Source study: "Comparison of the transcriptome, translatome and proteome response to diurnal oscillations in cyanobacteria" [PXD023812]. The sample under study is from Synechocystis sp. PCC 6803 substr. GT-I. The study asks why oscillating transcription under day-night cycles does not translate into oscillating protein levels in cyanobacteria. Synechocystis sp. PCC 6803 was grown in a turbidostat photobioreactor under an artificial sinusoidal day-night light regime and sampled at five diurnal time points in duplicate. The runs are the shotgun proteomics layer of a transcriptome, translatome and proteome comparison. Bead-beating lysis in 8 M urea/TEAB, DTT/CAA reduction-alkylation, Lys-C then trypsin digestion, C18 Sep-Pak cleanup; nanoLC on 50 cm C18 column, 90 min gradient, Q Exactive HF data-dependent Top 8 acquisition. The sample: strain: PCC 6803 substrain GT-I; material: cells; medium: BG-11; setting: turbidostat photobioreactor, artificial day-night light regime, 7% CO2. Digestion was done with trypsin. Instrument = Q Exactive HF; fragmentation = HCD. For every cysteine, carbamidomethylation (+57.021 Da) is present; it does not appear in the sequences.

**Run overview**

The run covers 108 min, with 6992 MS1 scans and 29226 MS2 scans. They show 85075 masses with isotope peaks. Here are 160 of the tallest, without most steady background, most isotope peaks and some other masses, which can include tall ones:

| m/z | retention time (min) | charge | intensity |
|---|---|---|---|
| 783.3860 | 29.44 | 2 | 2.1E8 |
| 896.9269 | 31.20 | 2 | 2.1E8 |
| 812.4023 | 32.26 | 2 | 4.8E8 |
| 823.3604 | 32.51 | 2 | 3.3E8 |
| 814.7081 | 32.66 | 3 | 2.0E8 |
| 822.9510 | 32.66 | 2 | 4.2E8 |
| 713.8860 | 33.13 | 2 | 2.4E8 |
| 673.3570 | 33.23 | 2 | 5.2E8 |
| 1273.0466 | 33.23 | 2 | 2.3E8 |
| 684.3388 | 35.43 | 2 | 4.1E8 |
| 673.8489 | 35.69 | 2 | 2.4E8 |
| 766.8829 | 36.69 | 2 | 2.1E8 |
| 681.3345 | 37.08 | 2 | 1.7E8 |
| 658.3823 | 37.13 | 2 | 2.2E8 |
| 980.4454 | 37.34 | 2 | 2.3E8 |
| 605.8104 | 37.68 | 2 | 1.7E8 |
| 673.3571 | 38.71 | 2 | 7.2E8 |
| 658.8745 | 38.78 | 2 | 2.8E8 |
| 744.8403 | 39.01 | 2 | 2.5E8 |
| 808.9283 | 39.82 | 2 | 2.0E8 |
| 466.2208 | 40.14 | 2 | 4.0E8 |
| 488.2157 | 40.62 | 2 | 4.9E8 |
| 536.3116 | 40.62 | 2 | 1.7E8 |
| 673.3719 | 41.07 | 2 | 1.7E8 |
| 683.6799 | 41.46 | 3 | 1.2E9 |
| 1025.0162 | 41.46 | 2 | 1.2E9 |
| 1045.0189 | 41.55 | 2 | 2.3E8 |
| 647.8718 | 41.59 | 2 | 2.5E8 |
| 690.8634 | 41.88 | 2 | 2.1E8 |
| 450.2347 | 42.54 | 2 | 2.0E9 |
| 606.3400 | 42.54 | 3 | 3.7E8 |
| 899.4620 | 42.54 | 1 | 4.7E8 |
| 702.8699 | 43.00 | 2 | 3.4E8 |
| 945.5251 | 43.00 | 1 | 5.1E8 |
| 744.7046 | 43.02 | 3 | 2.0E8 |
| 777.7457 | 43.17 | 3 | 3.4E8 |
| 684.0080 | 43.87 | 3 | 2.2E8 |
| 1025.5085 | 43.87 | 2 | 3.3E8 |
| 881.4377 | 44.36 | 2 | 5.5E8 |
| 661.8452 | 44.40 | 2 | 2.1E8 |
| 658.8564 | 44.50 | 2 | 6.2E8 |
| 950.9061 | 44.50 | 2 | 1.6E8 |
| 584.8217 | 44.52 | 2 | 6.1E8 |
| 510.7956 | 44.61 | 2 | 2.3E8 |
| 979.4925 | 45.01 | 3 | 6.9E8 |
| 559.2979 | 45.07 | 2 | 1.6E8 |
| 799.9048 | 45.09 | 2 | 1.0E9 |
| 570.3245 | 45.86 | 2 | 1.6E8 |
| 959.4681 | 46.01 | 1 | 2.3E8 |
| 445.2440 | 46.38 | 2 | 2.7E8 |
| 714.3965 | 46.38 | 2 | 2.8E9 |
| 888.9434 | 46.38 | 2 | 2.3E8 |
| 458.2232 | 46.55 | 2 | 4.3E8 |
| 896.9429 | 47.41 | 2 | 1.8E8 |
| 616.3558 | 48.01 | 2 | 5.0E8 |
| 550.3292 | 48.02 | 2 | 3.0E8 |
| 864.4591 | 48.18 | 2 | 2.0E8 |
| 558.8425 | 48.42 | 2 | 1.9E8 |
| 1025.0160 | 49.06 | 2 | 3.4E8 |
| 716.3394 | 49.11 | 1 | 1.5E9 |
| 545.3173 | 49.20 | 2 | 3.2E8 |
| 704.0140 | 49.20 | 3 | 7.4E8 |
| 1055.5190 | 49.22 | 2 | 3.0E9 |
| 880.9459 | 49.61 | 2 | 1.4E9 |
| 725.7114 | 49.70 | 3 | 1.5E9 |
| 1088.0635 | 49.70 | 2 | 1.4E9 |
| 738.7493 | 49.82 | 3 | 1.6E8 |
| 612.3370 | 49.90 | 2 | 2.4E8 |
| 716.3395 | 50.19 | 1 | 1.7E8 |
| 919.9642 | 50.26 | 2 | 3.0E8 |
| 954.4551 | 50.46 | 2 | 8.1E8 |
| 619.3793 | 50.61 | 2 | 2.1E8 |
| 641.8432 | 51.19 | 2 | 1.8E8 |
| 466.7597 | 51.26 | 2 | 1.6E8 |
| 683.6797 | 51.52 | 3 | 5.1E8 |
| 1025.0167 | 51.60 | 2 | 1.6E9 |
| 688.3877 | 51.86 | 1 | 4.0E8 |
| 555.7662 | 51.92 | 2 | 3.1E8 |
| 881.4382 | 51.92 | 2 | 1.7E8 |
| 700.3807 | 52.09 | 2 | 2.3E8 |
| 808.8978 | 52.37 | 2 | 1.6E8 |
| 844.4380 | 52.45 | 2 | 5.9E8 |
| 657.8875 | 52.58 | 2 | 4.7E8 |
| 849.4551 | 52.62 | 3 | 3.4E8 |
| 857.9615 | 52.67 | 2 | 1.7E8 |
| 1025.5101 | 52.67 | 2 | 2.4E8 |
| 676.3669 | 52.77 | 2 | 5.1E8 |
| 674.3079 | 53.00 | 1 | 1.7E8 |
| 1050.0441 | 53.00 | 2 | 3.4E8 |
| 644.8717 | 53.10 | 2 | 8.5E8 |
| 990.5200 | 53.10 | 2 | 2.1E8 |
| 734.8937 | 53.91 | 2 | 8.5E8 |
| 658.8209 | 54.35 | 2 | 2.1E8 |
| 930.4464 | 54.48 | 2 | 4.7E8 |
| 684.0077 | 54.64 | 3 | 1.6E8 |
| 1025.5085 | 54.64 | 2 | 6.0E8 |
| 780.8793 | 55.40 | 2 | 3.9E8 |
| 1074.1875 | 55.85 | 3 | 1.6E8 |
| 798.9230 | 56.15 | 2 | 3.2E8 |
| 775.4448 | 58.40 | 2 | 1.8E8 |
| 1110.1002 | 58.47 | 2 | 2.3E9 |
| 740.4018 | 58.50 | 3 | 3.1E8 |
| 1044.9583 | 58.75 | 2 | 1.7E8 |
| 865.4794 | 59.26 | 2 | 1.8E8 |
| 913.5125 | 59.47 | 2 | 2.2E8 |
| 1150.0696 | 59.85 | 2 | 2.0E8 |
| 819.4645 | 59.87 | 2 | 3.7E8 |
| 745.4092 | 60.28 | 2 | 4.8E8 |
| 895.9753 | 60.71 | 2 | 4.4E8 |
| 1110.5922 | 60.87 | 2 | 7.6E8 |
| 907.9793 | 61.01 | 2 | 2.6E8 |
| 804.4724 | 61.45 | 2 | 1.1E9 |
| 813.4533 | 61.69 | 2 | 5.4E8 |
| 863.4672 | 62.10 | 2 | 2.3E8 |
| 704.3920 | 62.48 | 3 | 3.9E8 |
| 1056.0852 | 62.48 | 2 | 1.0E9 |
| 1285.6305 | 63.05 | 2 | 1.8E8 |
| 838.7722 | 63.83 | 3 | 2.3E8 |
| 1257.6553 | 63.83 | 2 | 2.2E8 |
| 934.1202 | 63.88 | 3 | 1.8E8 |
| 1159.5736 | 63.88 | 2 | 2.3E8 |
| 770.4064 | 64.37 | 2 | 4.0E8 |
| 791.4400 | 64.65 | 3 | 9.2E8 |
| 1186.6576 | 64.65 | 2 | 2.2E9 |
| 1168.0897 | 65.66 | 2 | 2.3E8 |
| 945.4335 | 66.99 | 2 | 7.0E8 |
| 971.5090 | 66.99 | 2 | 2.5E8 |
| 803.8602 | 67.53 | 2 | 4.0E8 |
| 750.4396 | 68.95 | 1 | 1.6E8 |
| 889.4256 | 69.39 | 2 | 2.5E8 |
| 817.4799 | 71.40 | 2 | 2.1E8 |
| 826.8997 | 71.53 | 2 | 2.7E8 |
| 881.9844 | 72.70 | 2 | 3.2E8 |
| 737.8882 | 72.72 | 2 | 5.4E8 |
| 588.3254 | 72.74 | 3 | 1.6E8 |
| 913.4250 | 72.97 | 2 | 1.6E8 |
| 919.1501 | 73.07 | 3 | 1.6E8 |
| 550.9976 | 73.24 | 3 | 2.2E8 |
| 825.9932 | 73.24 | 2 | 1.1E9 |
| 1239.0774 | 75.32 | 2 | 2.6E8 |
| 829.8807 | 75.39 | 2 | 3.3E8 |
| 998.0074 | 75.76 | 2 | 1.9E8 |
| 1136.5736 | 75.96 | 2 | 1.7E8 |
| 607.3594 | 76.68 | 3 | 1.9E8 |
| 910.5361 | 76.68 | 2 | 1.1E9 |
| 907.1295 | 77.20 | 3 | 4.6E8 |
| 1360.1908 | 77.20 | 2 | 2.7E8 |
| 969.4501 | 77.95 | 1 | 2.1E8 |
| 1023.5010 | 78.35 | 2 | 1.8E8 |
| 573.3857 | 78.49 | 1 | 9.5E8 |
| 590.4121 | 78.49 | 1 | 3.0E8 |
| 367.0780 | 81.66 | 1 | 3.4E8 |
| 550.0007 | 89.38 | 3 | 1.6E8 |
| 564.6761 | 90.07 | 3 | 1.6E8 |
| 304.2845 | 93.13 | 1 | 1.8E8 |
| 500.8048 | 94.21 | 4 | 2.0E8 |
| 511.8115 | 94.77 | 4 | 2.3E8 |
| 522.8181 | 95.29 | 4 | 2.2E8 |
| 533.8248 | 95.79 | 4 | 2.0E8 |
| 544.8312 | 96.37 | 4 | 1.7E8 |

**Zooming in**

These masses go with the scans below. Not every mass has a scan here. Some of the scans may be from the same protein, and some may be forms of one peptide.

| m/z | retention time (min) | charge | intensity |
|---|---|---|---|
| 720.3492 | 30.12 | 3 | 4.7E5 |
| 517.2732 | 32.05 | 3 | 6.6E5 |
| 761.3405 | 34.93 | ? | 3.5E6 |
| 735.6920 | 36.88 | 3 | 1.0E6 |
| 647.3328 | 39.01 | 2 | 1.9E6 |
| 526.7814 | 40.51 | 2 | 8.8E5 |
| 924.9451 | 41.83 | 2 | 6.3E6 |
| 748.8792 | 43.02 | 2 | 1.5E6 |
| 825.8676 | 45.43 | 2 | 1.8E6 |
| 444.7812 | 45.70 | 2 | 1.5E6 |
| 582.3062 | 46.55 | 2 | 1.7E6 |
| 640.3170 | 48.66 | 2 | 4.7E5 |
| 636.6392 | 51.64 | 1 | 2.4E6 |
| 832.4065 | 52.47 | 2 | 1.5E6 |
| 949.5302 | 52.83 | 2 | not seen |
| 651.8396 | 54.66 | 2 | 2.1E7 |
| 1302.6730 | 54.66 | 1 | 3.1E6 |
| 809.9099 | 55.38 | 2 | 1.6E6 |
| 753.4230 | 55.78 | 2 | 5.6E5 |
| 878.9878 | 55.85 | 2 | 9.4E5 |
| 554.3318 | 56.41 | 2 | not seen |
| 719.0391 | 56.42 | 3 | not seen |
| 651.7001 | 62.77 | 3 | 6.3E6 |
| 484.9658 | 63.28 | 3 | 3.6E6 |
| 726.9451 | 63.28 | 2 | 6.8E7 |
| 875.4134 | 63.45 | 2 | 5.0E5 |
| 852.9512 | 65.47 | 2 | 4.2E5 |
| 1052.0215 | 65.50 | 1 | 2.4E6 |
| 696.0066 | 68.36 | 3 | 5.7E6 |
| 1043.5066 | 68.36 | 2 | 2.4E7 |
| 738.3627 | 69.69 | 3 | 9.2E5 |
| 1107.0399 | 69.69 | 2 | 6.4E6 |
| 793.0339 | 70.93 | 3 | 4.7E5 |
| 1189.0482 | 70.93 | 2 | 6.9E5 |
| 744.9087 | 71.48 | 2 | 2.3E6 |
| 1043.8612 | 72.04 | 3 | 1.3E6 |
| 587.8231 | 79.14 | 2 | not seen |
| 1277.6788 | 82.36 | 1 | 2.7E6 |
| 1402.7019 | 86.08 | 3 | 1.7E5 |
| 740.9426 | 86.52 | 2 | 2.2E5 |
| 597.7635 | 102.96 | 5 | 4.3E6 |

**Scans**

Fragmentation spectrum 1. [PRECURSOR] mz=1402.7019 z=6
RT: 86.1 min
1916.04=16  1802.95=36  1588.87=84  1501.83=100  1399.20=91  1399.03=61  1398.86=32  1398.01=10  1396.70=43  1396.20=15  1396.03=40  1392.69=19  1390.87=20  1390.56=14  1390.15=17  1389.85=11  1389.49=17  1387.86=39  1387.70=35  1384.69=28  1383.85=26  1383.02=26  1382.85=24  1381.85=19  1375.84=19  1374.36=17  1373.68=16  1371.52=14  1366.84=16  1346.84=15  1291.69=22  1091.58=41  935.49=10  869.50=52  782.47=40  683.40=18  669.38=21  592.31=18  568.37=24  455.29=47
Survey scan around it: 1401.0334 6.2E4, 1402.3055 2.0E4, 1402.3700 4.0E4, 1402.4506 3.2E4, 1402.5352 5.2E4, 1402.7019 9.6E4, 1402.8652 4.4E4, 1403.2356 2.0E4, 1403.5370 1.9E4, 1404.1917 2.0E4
Labelled peaks: none
Top hit: no peptide assigned

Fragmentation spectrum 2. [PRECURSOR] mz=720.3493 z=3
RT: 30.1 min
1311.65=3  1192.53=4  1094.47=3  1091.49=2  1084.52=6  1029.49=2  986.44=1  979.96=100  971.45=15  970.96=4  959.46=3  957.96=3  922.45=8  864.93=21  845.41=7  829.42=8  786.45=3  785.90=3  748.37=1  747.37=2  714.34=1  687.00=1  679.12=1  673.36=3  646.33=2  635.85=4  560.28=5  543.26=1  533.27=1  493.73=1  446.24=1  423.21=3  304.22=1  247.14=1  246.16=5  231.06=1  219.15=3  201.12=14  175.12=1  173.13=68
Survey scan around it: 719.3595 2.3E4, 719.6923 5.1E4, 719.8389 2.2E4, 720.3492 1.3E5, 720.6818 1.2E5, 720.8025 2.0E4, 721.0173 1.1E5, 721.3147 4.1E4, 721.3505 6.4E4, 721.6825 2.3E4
Labelled peaks: 979.96: y18(2+), 173.13: a2, 864.93: y16(2+), 971.45: y18-17(2+), 201.12: b2, 922.45: y17(2+), 829.42: y15(2+), 560.28: y5, 246.16: y2, 635.85: y11(2+), 970.96: y18-18(2+), 786.45: y7, 673.36: y6, 785.90: y14(2+), 1029.49: y19(2+), 175.12: y1, 446.24: y4, 714.34: p-18(3+), 231.06: internal N(deam)D
Top hit: TVN(deam)DASQGDRQAELINAEAR, 40%
From: CyanoP (psbP, P73952), if the peptide is right

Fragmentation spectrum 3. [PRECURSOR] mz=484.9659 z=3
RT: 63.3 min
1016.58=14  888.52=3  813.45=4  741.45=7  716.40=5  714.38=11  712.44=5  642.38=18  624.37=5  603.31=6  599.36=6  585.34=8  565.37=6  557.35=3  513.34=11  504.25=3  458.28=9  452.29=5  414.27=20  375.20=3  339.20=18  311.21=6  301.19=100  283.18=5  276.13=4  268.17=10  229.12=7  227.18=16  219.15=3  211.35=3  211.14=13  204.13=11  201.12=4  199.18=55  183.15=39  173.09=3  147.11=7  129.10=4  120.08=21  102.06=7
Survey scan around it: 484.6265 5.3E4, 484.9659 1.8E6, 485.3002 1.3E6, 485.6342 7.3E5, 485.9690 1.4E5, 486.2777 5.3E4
Labelled peaks: 301.19: y3, 199.18: a2, 183.15: internal IP-28, 120.08: immonium F, 414.27: y4, 642.38: y6, 339.20: internal PIGA, 227.18: b2, 1016.58: y10, 211.14: internal IP, 204.13: y2, 513.34: y5, 268.17: internal PIG, 585.34: internal PIGAFV, 102.06: immonium E, 229.12: internal VE, 741.45: y7, 147.11: y1, 565.37: b6, 624.37: y6-18, 712.44: b7, 283.18: y3-18, 129.10: y1-18, 201.12: internal VE-28, 276.13: internal GAF, 888.52: y8, 375.20: internal GAFV
Top hit: IIPIGAFVEVLPGK, 99%
From: Polyribonucleotide nucleotidyltransferase (pnp, P72659)

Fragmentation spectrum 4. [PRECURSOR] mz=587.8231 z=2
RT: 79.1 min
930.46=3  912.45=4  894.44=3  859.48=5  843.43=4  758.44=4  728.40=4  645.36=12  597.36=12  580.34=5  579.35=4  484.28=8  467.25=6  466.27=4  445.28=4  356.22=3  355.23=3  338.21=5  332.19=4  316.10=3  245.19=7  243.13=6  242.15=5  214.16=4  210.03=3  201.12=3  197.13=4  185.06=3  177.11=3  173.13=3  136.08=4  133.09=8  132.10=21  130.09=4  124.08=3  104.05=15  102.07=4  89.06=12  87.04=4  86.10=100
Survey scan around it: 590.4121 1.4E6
Labelled peaks: 86.10: immonium L/I, 132.10: y1, 104.05: immonium M, 597.36: b5, 484.28: b4, 245.19: y2, 467.25: b4-17, 243.13: internal LE, 242.15: b2, 338.21: b3-17, 580.34: b5-17, 912.45: b8-18, 579.35: b5-18, 843.43: b7, 728.40: b6, 214.16: a2, 466.27: b4-18, 356.22: internal ILE, 355.23: b3, 173.13: internal SL-28, 930.46: b8, 201.12: internal SL
Top hit: QILELMDSLL, 99%
From: Phycocyanobilin lyase subunit alpha (cpcE, P73638)

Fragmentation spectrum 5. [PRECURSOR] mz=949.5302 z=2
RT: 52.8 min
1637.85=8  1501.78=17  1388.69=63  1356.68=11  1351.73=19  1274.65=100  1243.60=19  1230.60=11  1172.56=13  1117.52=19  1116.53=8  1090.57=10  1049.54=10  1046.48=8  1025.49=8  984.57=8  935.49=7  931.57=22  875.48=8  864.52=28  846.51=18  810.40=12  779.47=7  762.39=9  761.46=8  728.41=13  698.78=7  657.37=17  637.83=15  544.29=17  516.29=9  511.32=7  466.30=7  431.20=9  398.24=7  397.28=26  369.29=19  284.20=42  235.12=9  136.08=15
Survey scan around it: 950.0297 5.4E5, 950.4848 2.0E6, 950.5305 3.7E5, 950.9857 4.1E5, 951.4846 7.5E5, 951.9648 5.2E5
Labelled peaks: 1274.65: y10, 1388.69: y11, 284.20: b3, 397.28: b4, 369.29: a4, 1501.78: y12, 637.83: y10(2+), 136.08: immonium Y, 1049.54: y8, 935.49: y7
Top hit: LGLLINPQNQQVEIYR, 90%
From: Sll1938 protein (sll1938, P73083)

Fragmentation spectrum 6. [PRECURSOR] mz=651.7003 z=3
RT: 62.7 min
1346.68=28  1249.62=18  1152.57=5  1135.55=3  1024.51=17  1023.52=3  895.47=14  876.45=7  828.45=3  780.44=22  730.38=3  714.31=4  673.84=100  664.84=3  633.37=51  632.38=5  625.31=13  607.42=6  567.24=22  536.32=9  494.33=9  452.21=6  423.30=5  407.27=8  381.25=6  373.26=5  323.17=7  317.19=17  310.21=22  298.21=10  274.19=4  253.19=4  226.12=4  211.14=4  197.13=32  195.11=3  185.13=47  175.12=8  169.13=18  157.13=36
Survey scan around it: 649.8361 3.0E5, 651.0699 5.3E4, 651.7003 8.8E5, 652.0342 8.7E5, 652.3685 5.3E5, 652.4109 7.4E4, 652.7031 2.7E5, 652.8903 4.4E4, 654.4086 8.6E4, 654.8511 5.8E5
Labelled peaks: 673.84: y11(2+), 633.37: y5, 185.13: b2, 157.13: a2, 197.13: internal PV, 1346.68: y11, 780.44: y6, 567.24: internal PPQED, 310.21: internal IPV, 1249.62: y10, 169.13: internal PV-28, 317.19: y5(2+), 1024.51: y8, 895.47: y7, 625.31: y10(2+), 298.21: b3, 536.32: y4, 494.33: b5, 407.27: internal PVLP, 175.12: y1, 323.17: internal PPQ, 607.42: b6, 452.21: internal PPQE, 1152.57: y9, 373.26: y3, 423.30: internal IIPV, 632.38: internal PVLPPQ, 211.14: internal IP, 226.12: internal PQ, 714.31: internal PPQEDF, 274.19: y2, 1135.55: y9-17, 195.11: internal PP, 664.84: y11-18(2+), 730.38: y12(2+), 828.45: y14(2+)
Top hit: AIIPVLPPQEDFPYVVR, 99%
From: Polyribonucleotide nucleotidyltransferase (pnp, P72659)

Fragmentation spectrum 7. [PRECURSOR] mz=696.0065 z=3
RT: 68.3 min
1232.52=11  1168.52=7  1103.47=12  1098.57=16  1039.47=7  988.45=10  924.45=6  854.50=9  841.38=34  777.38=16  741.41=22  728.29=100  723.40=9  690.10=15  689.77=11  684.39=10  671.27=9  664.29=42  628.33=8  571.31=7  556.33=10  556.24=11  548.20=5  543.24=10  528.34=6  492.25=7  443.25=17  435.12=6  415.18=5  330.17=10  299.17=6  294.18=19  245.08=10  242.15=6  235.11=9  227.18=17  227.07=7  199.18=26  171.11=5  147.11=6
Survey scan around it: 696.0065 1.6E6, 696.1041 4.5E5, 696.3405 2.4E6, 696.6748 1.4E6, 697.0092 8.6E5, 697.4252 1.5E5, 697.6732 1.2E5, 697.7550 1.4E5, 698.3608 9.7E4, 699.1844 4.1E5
Labelled peaks: 728.29: y6, 664.29: y11-18(2+), 841.38: y7, 199.18: a2, 741.41: b7, 294.18: y2, 443.25: b4, 227.18: b2, 1098.57: b10, 777.38: y7-64, 1103.47: y9, 1232.52: y10, 556.24: y4, 245.08: internal ED, 684.39: b6, 988.45: y8, 556.33: b5, 330.17: internal LTD, 854.50: b8, 723.40: b7-18, 671.27: y5, 492.25: y4-64, 227.07: internal ED-18, 1039.47: y9-64, 1168.52: y10-64, 147.11: y1, 299.17: internal IQG, 435.12: internal GDM(ox)D, 528.34: a5, 242.15: internal IQ, 924.45: y8-64, 171.11: internal GI, 415.18: internal GIED
Top hit: ILTDIQGIEDFLGDM(ox)DFK, 99%
From: Polyribonucleotide nucleotidyltransferase (pnp, P72659)

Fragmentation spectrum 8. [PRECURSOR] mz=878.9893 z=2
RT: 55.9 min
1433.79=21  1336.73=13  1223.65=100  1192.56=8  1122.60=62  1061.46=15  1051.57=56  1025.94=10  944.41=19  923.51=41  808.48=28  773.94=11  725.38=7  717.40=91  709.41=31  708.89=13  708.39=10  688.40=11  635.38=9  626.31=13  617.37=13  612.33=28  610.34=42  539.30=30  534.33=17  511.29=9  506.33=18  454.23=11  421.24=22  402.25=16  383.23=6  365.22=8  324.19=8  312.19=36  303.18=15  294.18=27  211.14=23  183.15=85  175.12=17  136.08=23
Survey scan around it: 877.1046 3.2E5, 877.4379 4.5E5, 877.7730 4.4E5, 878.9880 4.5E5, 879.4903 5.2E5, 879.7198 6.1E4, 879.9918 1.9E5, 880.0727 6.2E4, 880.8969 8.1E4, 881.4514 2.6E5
Labelled peaks: 1223.65: y11, 717.40: y13(2+), 183.15: internal LP-28, 1122.60: y10, 1051.57: y9, 610.34: y5, 923.51: y8, 312.19: internal PIT, 709.41: y6, 539.30: y4, 808.48: y7, 612.33: y11(2+), 294.18: internal PIT-18, 211.14: internal LP, 421.24: b4, 1433.79: y13, 506.33: a5, 534.33: b5, 175.12: y1, 402.25: y3, 303.18: y2, 708.89: y13-17(2+), 1336.73: y12, 626.31: internal PITAQD, 617.37: b6-18, 773.94: y14(2+), 688.40: b7-18, 708.39: y13-18(2+), 635.38: b6, 511.29: internal PITAQ, 324.19: b3, 383.23: internal PITA
Top hit: (pyro)-QVLPITAQDVVAHVQR, 99%
From: 7-beta-(4-carbaxybutanamido)cephalosporanic acid acylase (slr0378, Q55592)

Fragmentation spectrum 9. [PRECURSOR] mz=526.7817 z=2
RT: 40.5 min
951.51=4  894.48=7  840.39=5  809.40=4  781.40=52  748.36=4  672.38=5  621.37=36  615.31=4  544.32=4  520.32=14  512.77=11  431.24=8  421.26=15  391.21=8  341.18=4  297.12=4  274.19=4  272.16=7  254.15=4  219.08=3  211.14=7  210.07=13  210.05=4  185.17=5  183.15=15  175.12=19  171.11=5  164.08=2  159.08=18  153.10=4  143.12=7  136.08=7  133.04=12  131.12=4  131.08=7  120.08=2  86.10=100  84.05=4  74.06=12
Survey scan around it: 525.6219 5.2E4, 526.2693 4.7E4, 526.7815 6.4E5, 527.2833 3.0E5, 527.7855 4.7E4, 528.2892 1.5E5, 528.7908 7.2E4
Labelled peaks: 86.10: immonium L/I, 781.40: y6, 621.37: y5, 175.12: y1, 159.08: b2, 421.26: y3, 520.32: y4, 74.06: a1, 133.04: immonium C(cam), 391.21: y6(2+), 143.12: internal GL-28, 272.16: b3, 131.08: a2, 894.48: y7, 171.11: internal GL, 951.51: y8, 254.15: b3-18, 274.19: y2, 120.08: immonium F
Top hit: TGLCTVFVR, 99%
From: UPF0047 protein sll1880 (sll1880, P74125)

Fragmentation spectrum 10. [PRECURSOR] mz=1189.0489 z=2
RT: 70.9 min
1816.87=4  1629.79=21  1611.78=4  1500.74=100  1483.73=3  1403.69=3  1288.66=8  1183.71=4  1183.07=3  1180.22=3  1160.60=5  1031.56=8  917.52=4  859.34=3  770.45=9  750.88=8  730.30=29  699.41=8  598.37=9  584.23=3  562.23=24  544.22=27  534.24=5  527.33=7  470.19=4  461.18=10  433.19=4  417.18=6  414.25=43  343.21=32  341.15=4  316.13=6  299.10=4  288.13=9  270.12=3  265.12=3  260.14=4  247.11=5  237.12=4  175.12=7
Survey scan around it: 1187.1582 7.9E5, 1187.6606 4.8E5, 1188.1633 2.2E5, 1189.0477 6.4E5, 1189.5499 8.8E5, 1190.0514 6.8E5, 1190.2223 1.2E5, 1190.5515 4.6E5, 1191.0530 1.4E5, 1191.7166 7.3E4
Labelled peaks: 1500.74: y14, 414.25: y4, 343.21: y3, 730.30: b5-18, 544.22: b4-18, 562.23: b4, 1629.79: y15, 461.18: b3, 598.37: y6, 288.13: internal TW, 770.45: y8, 1288.66: y12, 1031.56: y10, 750.88: y14(2+), 699.41: y7, 175.12: y1, 527.33: y5, 316.13: internal WE, 417.18: internal TWE, 1160.60: y11, 247.11: internal YT-18, 534.24: a4, 1611.78: y15-18, 470.19: internal EPDQ, 237.12: internal YT-28, 260.14: internal TW-28, 341.15: internal PDQ, 917.52: y9, 433.19: a3, 270.12: a2, 1403.69: y13, 859.34: b6-18, 265.12: internal YT, 584.23: internal PDQEN
Top hit: (pyro)-QWYTWEPDQENFATAIAPAR, 99%
From: UDP-3-O-acyl-N-acetylglucosamine deacetylase (lpxC, P72988)

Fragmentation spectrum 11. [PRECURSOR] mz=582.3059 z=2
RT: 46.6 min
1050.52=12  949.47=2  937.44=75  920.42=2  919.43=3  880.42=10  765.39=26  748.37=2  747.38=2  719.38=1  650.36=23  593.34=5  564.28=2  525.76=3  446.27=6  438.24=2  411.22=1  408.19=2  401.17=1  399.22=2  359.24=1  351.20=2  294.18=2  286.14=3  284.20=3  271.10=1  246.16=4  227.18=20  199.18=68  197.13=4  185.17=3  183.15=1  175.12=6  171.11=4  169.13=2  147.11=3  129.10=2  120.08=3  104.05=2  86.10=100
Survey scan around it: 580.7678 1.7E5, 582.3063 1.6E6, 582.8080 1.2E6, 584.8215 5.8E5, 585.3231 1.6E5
Labelled peaks: 86.10: immonium L/I, 937.44: y9, 199.18: a2, 765.39: y7, 650.36: y6, 227.18: b2, 1050.52: y10, 880.42: y8, 175.12: y1, 446.27: y4, 593.34: y5, 171.11: internal LG, 246.16: y2, 284.20: b3, 286.14: internal LGD, 919.43: y9-18, 120.08: immonium F, 525.76: y10(2+), 920.42: y9-17, 399.22: b4, 748.37: y7-17, 747.38: y7-18, 401.17: internal LGDN(deam), 359.24: y3
Top hit: ILGDN(deam)GFSIAR, 99%
From: Magnesium-protoporphyrin O-methyltransferase (chlM, Q55467)

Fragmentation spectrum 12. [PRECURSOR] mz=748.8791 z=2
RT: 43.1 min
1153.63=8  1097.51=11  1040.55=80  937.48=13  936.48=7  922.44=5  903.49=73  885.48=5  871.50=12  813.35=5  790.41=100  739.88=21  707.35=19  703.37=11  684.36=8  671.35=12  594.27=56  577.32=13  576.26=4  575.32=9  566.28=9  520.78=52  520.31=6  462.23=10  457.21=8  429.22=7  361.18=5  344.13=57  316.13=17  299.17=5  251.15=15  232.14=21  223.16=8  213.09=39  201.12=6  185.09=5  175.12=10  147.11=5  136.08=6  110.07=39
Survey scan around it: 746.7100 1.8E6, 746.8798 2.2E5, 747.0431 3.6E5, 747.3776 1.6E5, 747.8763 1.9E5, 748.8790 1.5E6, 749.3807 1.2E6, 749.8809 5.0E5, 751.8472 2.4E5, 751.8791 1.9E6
Labelled peaks: 790.41: y7, 1040.55: y9, 903.49: y8, 344.13: b3, 594.27: b5, 520.78: y9(2+), 110.07: immonium H, 213.09: b2, 232.14: y2, 739.88: p-18(2+), 707.35: b6, 316.13: a3, 251.15: internal IH, 577.32: y10(2+), 671.35: y12(2+), 703.37: y6, 462.23: y4, 175.12: y1, 566.28: a5, 575.32: y5, 223.16: internal IH-28, 1153.63: y10, 457.21: b4, 429.22: a4, 201.12: internal IS, 185.09: a2, 361.18: y3, 885.48: y8-18, 922.44: b8, 576.26: b5-18
Top hit: (+26)-EGMIHISQLTEGR, 90%
From: Polyribonucleotide nucleotidyltransferase (pnp, P72659)

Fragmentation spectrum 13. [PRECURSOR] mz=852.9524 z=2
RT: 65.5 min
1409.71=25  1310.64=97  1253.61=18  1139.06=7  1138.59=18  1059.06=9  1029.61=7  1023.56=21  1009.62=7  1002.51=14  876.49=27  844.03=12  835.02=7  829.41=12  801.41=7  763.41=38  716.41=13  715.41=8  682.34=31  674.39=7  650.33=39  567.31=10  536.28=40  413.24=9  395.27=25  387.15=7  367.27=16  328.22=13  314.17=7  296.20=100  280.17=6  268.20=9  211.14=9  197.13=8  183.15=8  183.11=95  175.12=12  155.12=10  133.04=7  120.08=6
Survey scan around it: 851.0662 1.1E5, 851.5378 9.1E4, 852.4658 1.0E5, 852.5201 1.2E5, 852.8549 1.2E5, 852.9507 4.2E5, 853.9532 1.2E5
Labelled peaks: 296.20: b3, 1310.64: y11, 183.11: b2, 536.28: y4, 650.33: y5, 763.41: y6, 682.34: b7, 876.49: y7, 395.27: b4, 1409.71: y12, 1023.56: y8, 1253.61: y10, 1138.59: y9, 367.27: a4, 829.41: b8, 175.12: y1, 155.12: a2, 567.31: b6, 268.20: a3, 801.41: a8, 387.15: internal VGDD, 120.08: immonium F
Top hit: (+26)-VGLVGDDFIINPTYR, 90%
From: Polyribonucleotide nucleotidyltransferase (pnp, P72659)

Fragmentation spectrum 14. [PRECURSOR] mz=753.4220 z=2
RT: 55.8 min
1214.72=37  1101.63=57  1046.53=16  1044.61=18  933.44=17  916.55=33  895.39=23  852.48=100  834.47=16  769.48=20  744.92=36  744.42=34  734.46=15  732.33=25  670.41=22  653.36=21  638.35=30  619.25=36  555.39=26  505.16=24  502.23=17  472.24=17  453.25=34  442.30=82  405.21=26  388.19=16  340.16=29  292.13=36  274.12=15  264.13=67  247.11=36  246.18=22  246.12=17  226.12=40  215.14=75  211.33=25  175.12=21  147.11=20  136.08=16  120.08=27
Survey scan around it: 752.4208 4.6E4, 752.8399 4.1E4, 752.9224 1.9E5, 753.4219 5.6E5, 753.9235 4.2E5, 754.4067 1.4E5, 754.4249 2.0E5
Labelled peaks: 442.30: y4, 264.13: a2, 1101.63: y11, 1214.72: y12, 744.92: p-17(2+), 292.13: b2, 744.42: p-18(2+), 916.55: y8, 120.08: immonium F, 405.21: b3, 555.39: y5, 246.18: y2, 670.41: y6, 147.11: y1, 769.48: y7, 1044.61: y10, 933.44: b9-18, 502.23: b5-17, 136.08: immonium Y, 388.19: b3-17, 1046.53: b10-18, 274.12: b2-18
Top hit: QYLGGAFVDLPVVK, 99%
From: Slr1681 protein (slr1681, P74276)

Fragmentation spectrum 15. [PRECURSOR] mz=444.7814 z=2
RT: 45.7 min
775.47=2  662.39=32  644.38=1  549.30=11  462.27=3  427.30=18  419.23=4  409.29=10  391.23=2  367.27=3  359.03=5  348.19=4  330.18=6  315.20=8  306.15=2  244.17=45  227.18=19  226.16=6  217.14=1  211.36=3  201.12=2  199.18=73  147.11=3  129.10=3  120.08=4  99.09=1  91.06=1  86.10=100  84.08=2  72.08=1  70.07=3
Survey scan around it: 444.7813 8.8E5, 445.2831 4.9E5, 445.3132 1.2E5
Labelled peaks: 86.10: immonium L/I, 199.18: a2, 244.17: y2, 662.39: y6, 227.18: b2, 549.30: y5, 315.20: y3, 330.18: internal LSF-18, 226.16: y2-18, 120.08: immonium F, 348.19: internal LSF, 419.23: internal LSFA, 147.11: y1, 462.27: y4, 70.07: immonium P, 129.10: y1-18, 775.47: y7, 306.15: internal SFA, 201.12: internal LS, 84.08: immonium K-17, 644.38: y6-18
Top hit: LILSFAPK, 99%
From: Magnesium-protoporphyrin O-methyltransferase (chlM, Q55467)

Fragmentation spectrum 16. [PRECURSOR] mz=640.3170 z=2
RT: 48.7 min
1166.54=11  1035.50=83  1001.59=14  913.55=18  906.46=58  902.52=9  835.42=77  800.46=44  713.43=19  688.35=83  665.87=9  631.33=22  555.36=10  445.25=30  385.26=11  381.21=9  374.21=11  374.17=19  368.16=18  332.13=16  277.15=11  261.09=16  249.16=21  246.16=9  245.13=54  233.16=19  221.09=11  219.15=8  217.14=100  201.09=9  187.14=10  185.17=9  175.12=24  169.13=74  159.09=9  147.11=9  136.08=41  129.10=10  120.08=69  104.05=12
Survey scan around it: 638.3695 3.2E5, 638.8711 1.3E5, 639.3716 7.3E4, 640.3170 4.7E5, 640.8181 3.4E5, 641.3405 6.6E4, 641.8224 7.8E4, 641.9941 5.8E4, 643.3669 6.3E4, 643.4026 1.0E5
Labelled peaks: 217.14: a2, 688.35: y6, 1035.50: y9, 835.42: y7, 120.08: immonium F, 906.46: y8, 245.13: b2, 445.25: y4, 175.12: y1, 631.33: y5, 374.17: b3, 332.13: internal MEA, 261.09: internal ME, 104.05: immonium M, 374.21: y3, 1166.54: y10, 246.16: y2, 201.09: internal EA, 159.09: immonium W
Top hit: LMEAFGWAQAR, 99%
From: 7-beta-(4-carbaxybutanamido)cephalosporanic acid acylase (slr0378, Q55592)

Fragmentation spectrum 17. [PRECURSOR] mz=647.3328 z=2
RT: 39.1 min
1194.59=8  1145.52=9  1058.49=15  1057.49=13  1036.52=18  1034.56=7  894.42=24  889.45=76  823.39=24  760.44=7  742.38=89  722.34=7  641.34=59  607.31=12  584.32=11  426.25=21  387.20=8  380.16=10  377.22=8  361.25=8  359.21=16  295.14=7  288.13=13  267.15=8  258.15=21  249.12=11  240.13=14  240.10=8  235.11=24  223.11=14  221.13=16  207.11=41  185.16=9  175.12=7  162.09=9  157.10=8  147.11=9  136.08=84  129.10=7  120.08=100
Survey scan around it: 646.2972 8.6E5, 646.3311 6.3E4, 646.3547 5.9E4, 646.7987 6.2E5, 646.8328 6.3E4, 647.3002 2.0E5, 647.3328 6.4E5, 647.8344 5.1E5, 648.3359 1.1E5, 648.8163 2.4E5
Labelled peaks: 120.08: immonium F, 742.38: y8, 889.45: y9, 641.34: y7, 426.25: y4, 258.15: b3, 1036.52: y10, 221.13: internal TF-28, 240.13: b3-18, 584.32: y6, 249.12: internal TF, 157.10: b2, 267.15: internal FF-28, 387.20: b4-18, 1194.59: y12, 175.12: y1, 295.14: internal FF, 129.10: a2
Top hit: VGTFFTGGTPGPR, 99%
From: Slr1681 protein (slr1681, P74276)
Probable second peptide in the scan: FSYATDMDTIK (2+), giving 147.11: y1, 235.11: b2, 361.25: y3, 607.31: y5, 722.34: y6, 823.39: y7, 894.42: y8, 1057.49: y9

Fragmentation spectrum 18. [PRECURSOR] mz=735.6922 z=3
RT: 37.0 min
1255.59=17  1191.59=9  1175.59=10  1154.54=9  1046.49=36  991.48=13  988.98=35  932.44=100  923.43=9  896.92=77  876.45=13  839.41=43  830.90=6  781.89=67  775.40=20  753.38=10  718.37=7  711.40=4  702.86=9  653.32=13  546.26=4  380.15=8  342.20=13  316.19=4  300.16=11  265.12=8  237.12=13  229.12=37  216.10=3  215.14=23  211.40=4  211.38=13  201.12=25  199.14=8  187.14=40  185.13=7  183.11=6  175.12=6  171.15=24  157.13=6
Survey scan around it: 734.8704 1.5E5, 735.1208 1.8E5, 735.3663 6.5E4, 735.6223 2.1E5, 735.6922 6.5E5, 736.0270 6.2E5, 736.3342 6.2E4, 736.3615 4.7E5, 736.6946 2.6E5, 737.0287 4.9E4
Labelled peaks: 932.44: y18(2+), 896.92: y17(2+), 781.89: y15(2+), 839.41: y16(2+), 187.14: internal TI-28, 229.12: b2, 1046.49: y20(2+), 988.98: y19(2+), 201.12: a2, 215.14: internal TI, 653.32: y12(2+), 342.20: b3, 300.16: internal DIA, 753.38: y14(2+), 702.86: y13(2+), 923.43: y18-18(2+), 185.13: internal IA, 157.13: internal IA-28, 175.12: y1, 546.26: y10(2+)
Top hit: IDIADDGTVTIASSEGERAER, 99%
From: Polyribonucleotide nucleotidyltransferase (pnp, P72659)

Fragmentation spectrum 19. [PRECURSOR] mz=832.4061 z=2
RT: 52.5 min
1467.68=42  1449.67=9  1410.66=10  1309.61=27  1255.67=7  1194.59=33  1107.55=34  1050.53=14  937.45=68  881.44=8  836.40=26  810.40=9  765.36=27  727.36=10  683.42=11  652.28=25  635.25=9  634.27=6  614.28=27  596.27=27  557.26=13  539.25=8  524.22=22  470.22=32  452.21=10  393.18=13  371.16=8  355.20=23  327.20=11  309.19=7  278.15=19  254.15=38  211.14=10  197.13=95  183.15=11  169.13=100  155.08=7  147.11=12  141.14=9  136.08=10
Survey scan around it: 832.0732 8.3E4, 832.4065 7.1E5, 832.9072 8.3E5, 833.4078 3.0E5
Labelled peaks: 169.13: a2, 197.13: b2, 937.45: y8, 1467.68: y14, 254.15: b3, 1107.55: y10, 1194.59: y11, 470.22: b5, 596.27: b7-18, 614.28: b7, 1309.61: y12, 765.36: y6, 836.40: y7, 652.28: y5, 355.20: b4, 524.22: y4, 278.15: y2, 1050.53: y9, 393.18: y3, 557.26: b6, 147.11: y1, 327.20: a4, 727.36: b8, 452.21: b5-18, 1410.66: y13, 810.40: b9-18, 635.25: y5-17, 1449.67: y14-18, 881.44: b10-18, 539.25: b6-18, 634.27: y5-18
Top hit: (+26)-VAGTDSGITALQMDMK, 85%
From: Polyribonucleotide nucleotidyltransferase (pnp, P72659)

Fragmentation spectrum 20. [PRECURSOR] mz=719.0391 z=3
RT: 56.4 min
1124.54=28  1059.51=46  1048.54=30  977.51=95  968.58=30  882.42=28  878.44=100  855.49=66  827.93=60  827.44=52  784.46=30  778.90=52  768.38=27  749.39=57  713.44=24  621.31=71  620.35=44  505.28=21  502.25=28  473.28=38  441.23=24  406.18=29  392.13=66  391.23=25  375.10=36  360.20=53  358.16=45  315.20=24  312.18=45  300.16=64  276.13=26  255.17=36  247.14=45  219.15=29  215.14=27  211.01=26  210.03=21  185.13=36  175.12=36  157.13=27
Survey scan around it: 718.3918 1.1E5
Labelled peaks: 878.44: y7, 977.51: y8, 300.16: internal AVE, 827.93: y15(2+) iso1, 749.39: y6, 360.20: y3, 778.90: y14(2+), 827.44: y15(2+), 358.16: internal VEE, 620.35: y5, 473.28: y4, 175.12: y1, 185.13: b2, 1048.54: y9, 502.25: b5, 157.13: a2, 391.23: internal PPPV, 505.28: internal PPPVN
Top hit: LATSEPPPVNTAVEEFIANR, 99%
From: Polyribonucleotide nucleotidyltransferase (pnp, P72659)

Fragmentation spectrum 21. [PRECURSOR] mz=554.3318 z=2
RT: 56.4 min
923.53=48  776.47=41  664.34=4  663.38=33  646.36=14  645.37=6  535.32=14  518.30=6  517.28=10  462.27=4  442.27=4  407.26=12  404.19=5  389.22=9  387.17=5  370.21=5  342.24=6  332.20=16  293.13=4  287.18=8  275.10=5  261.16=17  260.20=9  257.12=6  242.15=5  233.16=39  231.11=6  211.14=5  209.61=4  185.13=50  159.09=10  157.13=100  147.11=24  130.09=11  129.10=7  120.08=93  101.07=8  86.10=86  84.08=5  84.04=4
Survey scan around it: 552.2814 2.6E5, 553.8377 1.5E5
Labelled peaks: 157.13: a2, 120.08: immonium F, 86.10: immonium L/I, 185.13: b2, 923.53: y7, 776.47: y6, 233.16: internal LF-28, 663.38: y5, 147.11: y1, 261.16: internal LF, 332.20: b3, 535.32: y4, 646.36: y5-17, 407.26: y3, 130.09: y1-17, 517.28: internal FLQQ, 389.22: internal FLQ, 260.20: y2, 101.07: immonium Q, 129.10: y1-18, 257.12: internal QQ, 518.30: y4-17, 242.15: internal LQ, 404.19: internal QQF, 370.21: internal LQQ, 84.08: immonium K-17, 84.04: immonium Q-17, 462.27: y7(2+)
Top hit: ALFLQQFIK, 99%
From: Probable cytosol aminopeptidase (pepA, P73971)

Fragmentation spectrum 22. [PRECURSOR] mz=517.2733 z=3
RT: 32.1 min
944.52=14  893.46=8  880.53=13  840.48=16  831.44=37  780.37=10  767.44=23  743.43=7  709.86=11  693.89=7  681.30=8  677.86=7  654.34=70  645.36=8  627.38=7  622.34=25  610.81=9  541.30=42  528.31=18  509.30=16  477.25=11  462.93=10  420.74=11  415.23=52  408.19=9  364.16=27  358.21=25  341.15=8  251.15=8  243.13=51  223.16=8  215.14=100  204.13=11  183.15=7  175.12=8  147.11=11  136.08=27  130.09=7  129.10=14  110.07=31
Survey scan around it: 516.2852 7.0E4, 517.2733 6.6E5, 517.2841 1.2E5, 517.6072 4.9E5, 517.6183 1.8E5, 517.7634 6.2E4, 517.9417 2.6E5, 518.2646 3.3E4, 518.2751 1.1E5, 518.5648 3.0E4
Labelled peaks: 215.14: a2, 654.34: y13(2+), 415.23: y5, 243.13: b2, 541.30: y11(2+), 831.44: y9, 110.07: immonium H, 364.16: internal PEH, 622.34: y13-64(2+), 358.21: y4, 767.44: y9-64, 528.31: y6, 509.30: y11-64(2+), 944.52: y10, 129.10: y1-18, 880.53: y10-64, 477.25: internal PEHI, 709.86: y14-18(2+), 147.11: y1, 204.13: y2, 251.15: internal HI, 681.30: internal PEHIGM(ox), 223.16: internal HI-28, 627.38: y7, 130.09: y1-17
Top hit: IEPEHIGM(ox)VIGPGGK, 99%
From: Polyribonucleotide nucleotidyltransferase (pnp, P72659)

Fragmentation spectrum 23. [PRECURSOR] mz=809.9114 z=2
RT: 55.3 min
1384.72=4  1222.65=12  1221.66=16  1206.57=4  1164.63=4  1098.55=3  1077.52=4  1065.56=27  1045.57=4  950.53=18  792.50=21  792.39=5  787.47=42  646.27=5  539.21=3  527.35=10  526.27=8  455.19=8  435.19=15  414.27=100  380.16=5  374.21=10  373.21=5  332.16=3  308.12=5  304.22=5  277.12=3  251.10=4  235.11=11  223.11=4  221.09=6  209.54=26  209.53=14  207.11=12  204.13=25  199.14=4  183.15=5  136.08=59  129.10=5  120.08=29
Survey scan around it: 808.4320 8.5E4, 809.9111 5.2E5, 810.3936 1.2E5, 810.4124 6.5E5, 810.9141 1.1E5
Labelled peaks: 414.27: y4, 136.08: immonium Y, 787.47: y7, 120.08: immonium F, 1065.56: y9, 204.13: y2, 950.53: y8, 1221.66: y11, 435.19: internal YGVD, 207.11: a2, 235.11: b2, 527.35: y5, 374.21: internal PYL, 455.19: b4, 221.09: internal YG, 129.10: y1-18, 308.12: internal SYG, 380.16: b3-18, 1164.63: y10, 1384.72: y12, 223.11: internal SY-28, 251.10: internal SY, 539.21: internal DYPY
Top hit: FSYGVDYPYLPIGK, 99%
From: UDP-3-O-acyl-N-acetylglucosamine deacetylase (lpxC, P72988)

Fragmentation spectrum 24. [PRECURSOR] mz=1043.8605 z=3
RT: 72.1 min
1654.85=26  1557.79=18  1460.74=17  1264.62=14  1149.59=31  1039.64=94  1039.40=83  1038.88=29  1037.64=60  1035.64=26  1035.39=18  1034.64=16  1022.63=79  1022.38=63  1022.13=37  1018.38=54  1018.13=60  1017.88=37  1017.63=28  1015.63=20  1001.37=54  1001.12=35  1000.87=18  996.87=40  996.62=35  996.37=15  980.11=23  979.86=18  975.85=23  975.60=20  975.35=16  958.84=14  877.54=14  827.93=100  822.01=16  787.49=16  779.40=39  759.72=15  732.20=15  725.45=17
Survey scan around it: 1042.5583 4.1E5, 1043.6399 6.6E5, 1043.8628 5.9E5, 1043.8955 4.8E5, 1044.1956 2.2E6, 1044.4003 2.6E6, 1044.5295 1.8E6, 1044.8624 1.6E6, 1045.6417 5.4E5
Labelled peaks: 827.93: y15(2+), 779.40: y14(2+), 1149.59: y10, 1654.85: y15, 1557.79: y14, 1460.74: y13, 1264.62: y11
Top hit: ELMTDLGITLATSEPPPVN(deam)TAVEEFIANR, 55%
From: Polyribonucleotide nucleotidyltransferase (pnp, P72659), if the peptide is right

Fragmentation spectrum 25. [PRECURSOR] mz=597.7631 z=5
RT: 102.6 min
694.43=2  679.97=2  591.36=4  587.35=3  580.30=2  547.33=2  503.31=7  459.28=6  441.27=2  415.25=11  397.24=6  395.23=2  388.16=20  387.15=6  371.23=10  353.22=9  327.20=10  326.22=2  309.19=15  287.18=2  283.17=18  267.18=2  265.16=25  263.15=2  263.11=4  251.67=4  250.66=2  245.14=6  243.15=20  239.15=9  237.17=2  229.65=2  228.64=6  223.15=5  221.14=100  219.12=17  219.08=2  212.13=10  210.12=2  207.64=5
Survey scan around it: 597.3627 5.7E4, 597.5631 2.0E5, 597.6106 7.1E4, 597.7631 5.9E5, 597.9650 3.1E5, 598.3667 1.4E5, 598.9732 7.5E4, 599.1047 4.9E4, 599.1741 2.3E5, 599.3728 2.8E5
Labelled peaks: none
Top hit: unidentified

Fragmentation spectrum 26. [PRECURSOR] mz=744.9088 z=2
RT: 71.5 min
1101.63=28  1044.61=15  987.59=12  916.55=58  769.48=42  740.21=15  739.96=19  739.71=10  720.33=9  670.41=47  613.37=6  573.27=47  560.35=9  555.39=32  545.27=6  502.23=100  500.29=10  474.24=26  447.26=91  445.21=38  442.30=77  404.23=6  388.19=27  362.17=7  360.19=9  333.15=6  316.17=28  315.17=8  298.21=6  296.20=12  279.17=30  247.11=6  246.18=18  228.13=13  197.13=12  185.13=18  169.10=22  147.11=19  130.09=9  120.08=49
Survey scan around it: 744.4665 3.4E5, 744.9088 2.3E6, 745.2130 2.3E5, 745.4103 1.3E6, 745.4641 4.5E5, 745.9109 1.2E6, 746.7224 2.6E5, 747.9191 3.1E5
Against scan 14, this peptide measures about 17.03 Da lighter. The peaks in common include that scan's y2, y4, y5, y6, y7, y8, y10 and y11. Moved by the same mass: scan 14's b3 to 388.19.
Labelled peaks: 502.23: b5, 442.30: y4, 916.55: y8, 120.08: immonium F, 670.41: y6, 573.27: b6, 769.48: y7, 445.21: b4, 555.39: y5, 1101.63: y11, 388.19: b3, 474.24: a5, 147.11: y1, 246.18: y2, 1044.61: y10, 228.13: internal LGG, 197.13: internal PV, 296.20: internal PVV, 987.59: y9, 130.09: y1-17, 360.19: a3, 720.33: b7, 362.17: internal FVD, 247.11: a2, 545.27: a6, 333.15: internal GGAF
Top hit: (pyro)-QYLGGAFVDLPVVK, 99%
From: Slr1681 protein (slr1681, P74276)

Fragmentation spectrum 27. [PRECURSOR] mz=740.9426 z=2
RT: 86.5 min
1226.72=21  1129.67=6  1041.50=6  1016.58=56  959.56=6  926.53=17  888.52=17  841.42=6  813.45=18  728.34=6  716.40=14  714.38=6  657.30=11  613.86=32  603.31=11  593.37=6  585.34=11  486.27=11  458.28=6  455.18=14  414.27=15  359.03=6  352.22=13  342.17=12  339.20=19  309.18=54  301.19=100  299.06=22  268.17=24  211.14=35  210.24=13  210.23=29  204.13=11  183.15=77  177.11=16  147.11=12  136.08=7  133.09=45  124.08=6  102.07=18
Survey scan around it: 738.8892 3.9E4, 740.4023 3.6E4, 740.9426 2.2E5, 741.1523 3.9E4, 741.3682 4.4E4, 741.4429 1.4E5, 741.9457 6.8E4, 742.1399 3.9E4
Against scan 3, the neutral mass is about 27.99 Da heavier. Shared peaks include that scan's y1, y2, y3, y4, y8 and y10. Moved by the same mass: that scan's b6 to 593.37.
Labelled peaks: 301.19: y3, 1016.58: y10, 613.86: y12(2+), 268.17: internal PIG, 1226.72: y12, 339.20: internal PIGA, 888.52: y8, 414.27: y4, 352.22: b3, 147.11: y1, 204.13: y2, 585.34: internal PIGAFV, 486.27: internal PIGAF, 959.56: y9, 1129.67: y11, 593.37: b6
Top hit: (fo)-IIPIGAFVEVLPGK, 85%
From: Polyribonucleotide nucleotidyltransferase (pnp, P72659)

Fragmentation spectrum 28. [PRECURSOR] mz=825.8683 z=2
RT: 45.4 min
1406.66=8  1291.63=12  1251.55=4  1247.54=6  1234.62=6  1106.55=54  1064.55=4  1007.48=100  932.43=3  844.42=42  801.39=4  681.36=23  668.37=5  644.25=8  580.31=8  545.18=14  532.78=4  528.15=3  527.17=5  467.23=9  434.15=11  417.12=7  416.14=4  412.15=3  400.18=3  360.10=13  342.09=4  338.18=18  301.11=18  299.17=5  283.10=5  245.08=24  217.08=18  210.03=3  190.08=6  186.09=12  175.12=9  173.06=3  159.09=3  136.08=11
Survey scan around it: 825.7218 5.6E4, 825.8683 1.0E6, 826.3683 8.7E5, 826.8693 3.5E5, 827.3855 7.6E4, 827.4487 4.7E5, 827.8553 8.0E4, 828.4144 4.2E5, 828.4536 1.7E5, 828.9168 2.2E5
Labelled peaks: 1007.48: y7, 1106.55: y8, 844.42: y6, 245.08: b2, 681.36: y5, 217.08: a2, 301.11: internal DGQ, 338.18: y2, 545.18: b5, 360.10: b3, 186.09: internal GQ, 1291.63: y10, 136.08: immonium Y, 175.12: y1, 467.23: y3, 644.25: b6, 1406.66: y11, 580.31: y4, 417.12: b4, 1234.62: y9, 527.17: b5-18, 342.09: b3-18, 173.06: internal DG, 400.18: internal DGQV, 528.15: b5-17
Top hit: DEDGQVYYTLEYR, 99%
From: CyanoP (psbP, P73952)

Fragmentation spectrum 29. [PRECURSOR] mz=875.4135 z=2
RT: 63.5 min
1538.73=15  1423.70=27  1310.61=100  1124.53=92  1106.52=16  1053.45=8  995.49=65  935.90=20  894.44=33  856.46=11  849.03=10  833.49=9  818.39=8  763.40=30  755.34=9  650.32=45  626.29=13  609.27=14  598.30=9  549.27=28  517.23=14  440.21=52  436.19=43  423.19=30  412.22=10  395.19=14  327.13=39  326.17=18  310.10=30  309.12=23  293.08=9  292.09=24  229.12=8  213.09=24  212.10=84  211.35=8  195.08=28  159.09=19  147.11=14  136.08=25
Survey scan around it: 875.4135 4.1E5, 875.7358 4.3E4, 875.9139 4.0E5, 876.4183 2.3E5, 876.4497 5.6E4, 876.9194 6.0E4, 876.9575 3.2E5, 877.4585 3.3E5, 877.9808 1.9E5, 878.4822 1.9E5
Labelled peaks: 1310.61: y10, 1124.53: y9, 212.10: b2, 995.49: y8, 440.21: b4, 650.32: y5, 436.19: y3, 327.13: b3, 894.44: y7, 763.40: y6, 310.10: b3-17, 423.19: b4-17, 549.27: y4, 195.08: b2-17, 1423.70: y11, 213.09: internal PD, 309.12: b3-18, 159.09: immonium W, 326.17: internal PDL, 1106.52: y9-18, 1538.73: y12, 147.11: y1, 609.27: b5-17, 626.29: b5, 412.22: a4, 598.30: a5, 755.34: b6, 229.12: internal DL, 818.39: y13(2+)
Top hit: NPDLWETMLTLCEK, 99%
From: Ribonuclease HI (rnhA, Q55801)

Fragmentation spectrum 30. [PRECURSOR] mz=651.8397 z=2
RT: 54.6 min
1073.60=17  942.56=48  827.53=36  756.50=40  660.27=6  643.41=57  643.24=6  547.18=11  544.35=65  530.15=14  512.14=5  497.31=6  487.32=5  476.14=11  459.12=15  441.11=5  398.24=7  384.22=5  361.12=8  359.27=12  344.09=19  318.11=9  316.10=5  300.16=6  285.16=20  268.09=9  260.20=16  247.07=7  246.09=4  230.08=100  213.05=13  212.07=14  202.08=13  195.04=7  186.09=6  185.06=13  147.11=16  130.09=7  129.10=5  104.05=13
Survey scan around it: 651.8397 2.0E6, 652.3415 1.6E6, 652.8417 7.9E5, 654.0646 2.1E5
Labelled peaks: 230.08: b2, 544.35: y5, 643.41: y6, 942.56: y9, 756.50: y7, 827.53: y8, 285.16: internal VGQ, 344.09: b3-17, 1073.60: y10, 147.11: y1, 260.20: y2, 459.12: b4-17, 530.15: b5-17, 212.07: b2-18, 202.08: a2, 213.05: b2-17, 104.05: immonium M, 359.27: y3, 547.18: b5, 476.14: b4, 318.11: internal MDA, 361.12: b3, 130.09: y1-17, 398.24: internal LVGQ, 247.07: internal MD, 643.24: b6-17, 186.09: internal GQ, 660.27: b6, 300.16: internal DAL, 384.22: internal VGQV, 129.10: y1-18, 487.32: y4, 246.09: internal NM
Top hit: DNMDALVGQVLK, 99%
From: Small ribosomal subunit protein bS1B (rps1b, P74142)

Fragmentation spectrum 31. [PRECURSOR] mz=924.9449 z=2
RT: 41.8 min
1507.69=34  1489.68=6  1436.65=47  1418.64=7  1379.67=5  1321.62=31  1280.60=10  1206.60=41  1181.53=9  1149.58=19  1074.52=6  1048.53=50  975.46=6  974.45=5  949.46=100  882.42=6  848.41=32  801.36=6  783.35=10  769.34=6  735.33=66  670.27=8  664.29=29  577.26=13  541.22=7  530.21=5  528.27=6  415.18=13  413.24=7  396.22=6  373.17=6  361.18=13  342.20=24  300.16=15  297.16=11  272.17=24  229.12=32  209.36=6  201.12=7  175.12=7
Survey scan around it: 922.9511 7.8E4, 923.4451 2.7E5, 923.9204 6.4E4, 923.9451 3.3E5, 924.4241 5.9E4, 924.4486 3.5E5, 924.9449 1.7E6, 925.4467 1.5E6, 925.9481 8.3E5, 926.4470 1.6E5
Against scan 18, the neutral mass is about 356.18 Da lighter. The peaks in common include scan 18's b2, b3 and y1.
Labelled peaks: 949.46: y9, 735.33: y7, 1048.53: y10, 1436.65: y14, 1206.60: y12, 1507.69: y15, 848.41: y8, 229.12: b2, 1321.62: y13, 664.29: y6, 342.20: b3, 1149.58: y11, 300.16: internal DIA, 577.26: y5, 415.18: internal DIAD, 361.18: y3, 783.35: b8-18, 175.12: y1, 413.24: b4, 201.12: a2, 1418.64: y14-18, 882.42: b9-18, 373.17: internal DGTV, 1489.68: y15-18, 801.36: b8, 528.27: b5
Top hit: IDIADDGTVTIASSEGER, 99%
From: Polyribonucleotide nucleotidyltransferase (pnp, P72659)

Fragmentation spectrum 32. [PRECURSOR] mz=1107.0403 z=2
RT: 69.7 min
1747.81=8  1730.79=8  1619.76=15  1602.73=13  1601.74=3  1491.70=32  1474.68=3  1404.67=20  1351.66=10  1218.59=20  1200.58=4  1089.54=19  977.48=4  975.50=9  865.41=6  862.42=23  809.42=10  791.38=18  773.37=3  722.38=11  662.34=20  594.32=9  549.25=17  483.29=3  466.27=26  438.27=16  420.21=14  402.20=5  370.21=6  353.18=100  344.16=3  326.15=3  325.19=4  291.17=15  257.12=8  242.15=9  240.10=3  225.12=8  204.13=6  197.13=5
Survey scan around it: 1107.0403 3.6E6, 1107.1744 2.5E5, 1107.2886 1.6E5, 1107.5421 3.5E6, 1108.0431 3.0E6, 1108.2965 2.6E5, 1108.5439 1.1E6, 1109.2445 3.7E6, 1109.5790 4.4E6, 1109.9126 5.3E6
Labelled peaks: 353.18: b3, 1491.70: y13, 466.27: b4, 862.42: y8, 1218.59: y11, 1404.67: y12, 662.34: y6, 1089.54: y10, 791.38: y7, 549.25: y5, 438.27: a4, 291.17: y3, 1619.76: y14, 420.21: y4, 1602.73: y14-17, 722.38: b6, 1351.66: b11, 809.42: b7, 242.15: internal LQ, 975.50: y9, 594.32: b5, 225.12: b2, 1730.79: y15-17, 257.12: internal QQ, 1747.81: y15, 370.21: internal QIQ, 204.13: y2, 865.41: y15-18(2+), 197.13: a2, 402.20: y4-18, 977.48: b8-18, 1200.58: y11-18, 325.19: a3, 483.29: internal LQIQ, 773.37: y7-18, 1601.74: y14-18, 344.16: internal QQS, 1474.68: y13-17, 326.15: internal QQS-18
Top hit: (pyro)-QLQIQQSWENLAELEESGK, 99%
From: Small ribosomal subunit protein bS1B (rps1b, P74142)

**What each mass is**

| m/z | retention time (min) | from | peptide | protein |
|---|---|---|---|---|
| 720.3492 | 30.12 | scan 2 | TVN(deam)DASQGDRQAELINAEAR (only a guess) | psbP, if the peptide is right |
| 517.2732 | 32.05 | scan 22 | IEPEHIGM(ox)VIGPGGK | pnp |
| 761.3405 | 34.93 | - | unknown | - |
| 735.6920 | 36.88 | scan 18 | IDIADDGTVTIASSEGERAER | pnp |
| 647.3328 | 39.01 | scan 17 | VGTFFTGGTPGPR | Slr1681 protein (P74276) |
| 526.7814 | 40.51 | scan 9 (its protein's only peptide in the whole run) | TGLCTVFVR | sll1880 (rests on one peptide) |
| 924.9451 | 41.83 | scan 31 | IDIADDGTVTIASSEGER | pnp |
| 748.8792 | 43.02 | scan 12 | (+26)-EGMIHISQLTEGR | pnp |
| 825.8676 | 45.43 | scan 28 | DEDGQVYYTLEYR | psbP |
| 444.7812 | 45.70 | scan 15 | LILSFAPK | chlM |
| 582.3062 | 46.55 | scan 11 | ILGDN(deam)GFSIAR | chlM |
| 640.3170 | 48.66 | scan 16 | LMEAFGWAQAR | 7-beta-(4-carbaxybutanamido)cephalosporanic acid acylase (Q55592) |
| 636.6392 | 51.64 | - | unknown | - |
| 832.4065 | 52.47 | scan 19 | (+26)-VAGTDSGITALQMDMK | pnp |
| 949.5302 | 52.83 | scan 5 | LGLLINPQNQQVEIYR | Sll1938 protein (P73083) |
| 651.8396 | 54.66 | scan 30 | DNMDALVGQVLK | rps1b |
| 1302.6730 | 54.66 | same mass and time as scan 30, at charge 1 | DNMDALVGQVLK | rps1b |
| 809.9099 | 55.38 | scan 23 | FSYGVDYPYLPIGK | lpxC |
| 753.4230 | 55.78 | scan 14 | QYLGGAFVDLPVVK | Slr1681 protein (P74276) |
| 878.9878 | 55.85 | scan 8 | (pyro)-QVLPITAQDVVAHVQR | 7-beta-(4-carbaxybutanamido)cephalosporanic acid acylase (Q55592) |
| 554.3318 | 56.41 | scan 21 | ALFLQQFIK | pepA |
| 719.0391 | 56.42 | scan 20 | LATSEPPPVNTAVEEFIANR | pnp |
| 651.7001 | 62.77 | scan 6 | AIIPVLPPQEDFPYVVR | pnp |
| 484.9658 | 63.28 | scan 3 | IIPIGAFVEVLPGK | pnp |
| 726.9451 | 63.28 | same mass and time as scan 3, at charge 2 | IIPIGAFVEVLPGK | pnp |
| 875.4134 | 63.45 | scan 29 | NPDLWETMLTLCEK | rnhA |
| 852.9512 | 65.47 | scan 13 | (+26)-VGLVGDDFIINPTYR | pnp |
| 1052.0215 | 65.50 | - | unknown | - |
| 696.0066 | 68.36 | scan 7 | ILTDIQGIEDFLGDM(ox)DFK | pnp |
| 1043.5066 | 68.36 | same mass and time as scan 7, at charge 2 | ILTDIQGIEDFLGDM(ox)DFK | pnp |
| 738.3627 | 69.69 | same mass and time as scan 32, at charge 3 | (pyro)-QLQIQQSWENLAELEESGK | rps1b |
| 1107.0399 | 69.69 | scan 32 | (pyro)-QLQIQQSWENLAELEESGK | rps1b |
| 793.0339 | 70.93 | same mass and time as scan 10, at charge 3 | (pyro)-QWYTWEPDQENFATAIAPAR | lpxC |
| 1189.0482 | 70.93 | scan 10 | (pyro)-QWYTWEPDQENFATAIAPAR | lpxC |
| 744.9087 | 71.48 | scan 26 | (pyro)-QYLGGAFVDLPVVK | Slr1681 protein (P74276) |
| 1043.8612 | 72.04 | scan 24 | ELMTDLGITLATSEPPPVN(deam)TAVEEFIANR (uncertain) | pnp, if the peptide is right |
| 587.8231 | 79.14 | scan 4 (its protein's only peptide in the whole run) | QILELMDSLL | cpcE (rests on one peptide) |
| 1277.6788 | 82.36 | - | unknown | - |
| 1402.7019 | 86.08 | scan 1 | unknown | - |
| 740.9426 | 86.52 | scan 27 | (fo)-IIPIGAFVEVLPGK | pnp |
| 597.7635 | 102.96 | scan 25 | unknown | - |

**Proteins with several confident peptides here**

- Scans 3, 6, 7, 12, 13, 18, 19, 20, 22, 27 and 31: 10 peptides of Polyribonucleotide nucleotidyltransferase (pnp, P72659). These scans cover residues 152-166, 228-247, 421-437, 488-521, 571-585, 598-618 and 643-669 of its 718 residues. Scan 24 may belong here too.
- Scans 8 and 16: 2 peptides of 7-beta-(4-carbaxybutanamido)cephalosporanic acid acylase (slr0378, Q55592). These scans cover residues 57-67 and 147-162 of its 704 residues.
- Scans 10 and 23: 2 peptides of UDP-3-O-acyl-N-acetylglucosamine deacetylase (lpxC, P72988). These scans cover residues 154-187 of its 276 residues.
- Scans 11 and 15: 2 peptides of Magnesium-protoporphyrin O-methyltransferase (chlM, Q55467). These scans cover residues 160-167 and 201-211 of its 230 residues.
- Scans 14, 17 and 26: 2 peptides of Slr1681 protein (slr1681, P74276). These scans cover residues 206-218 and 240-253 of its 320 residues.
- Scans 30 and 32: 2 peptides of Small ribosomal subunit protein bS1B (rps1b, P74142). These scans cover residues 99-117 and 151-162 of its 305 residues.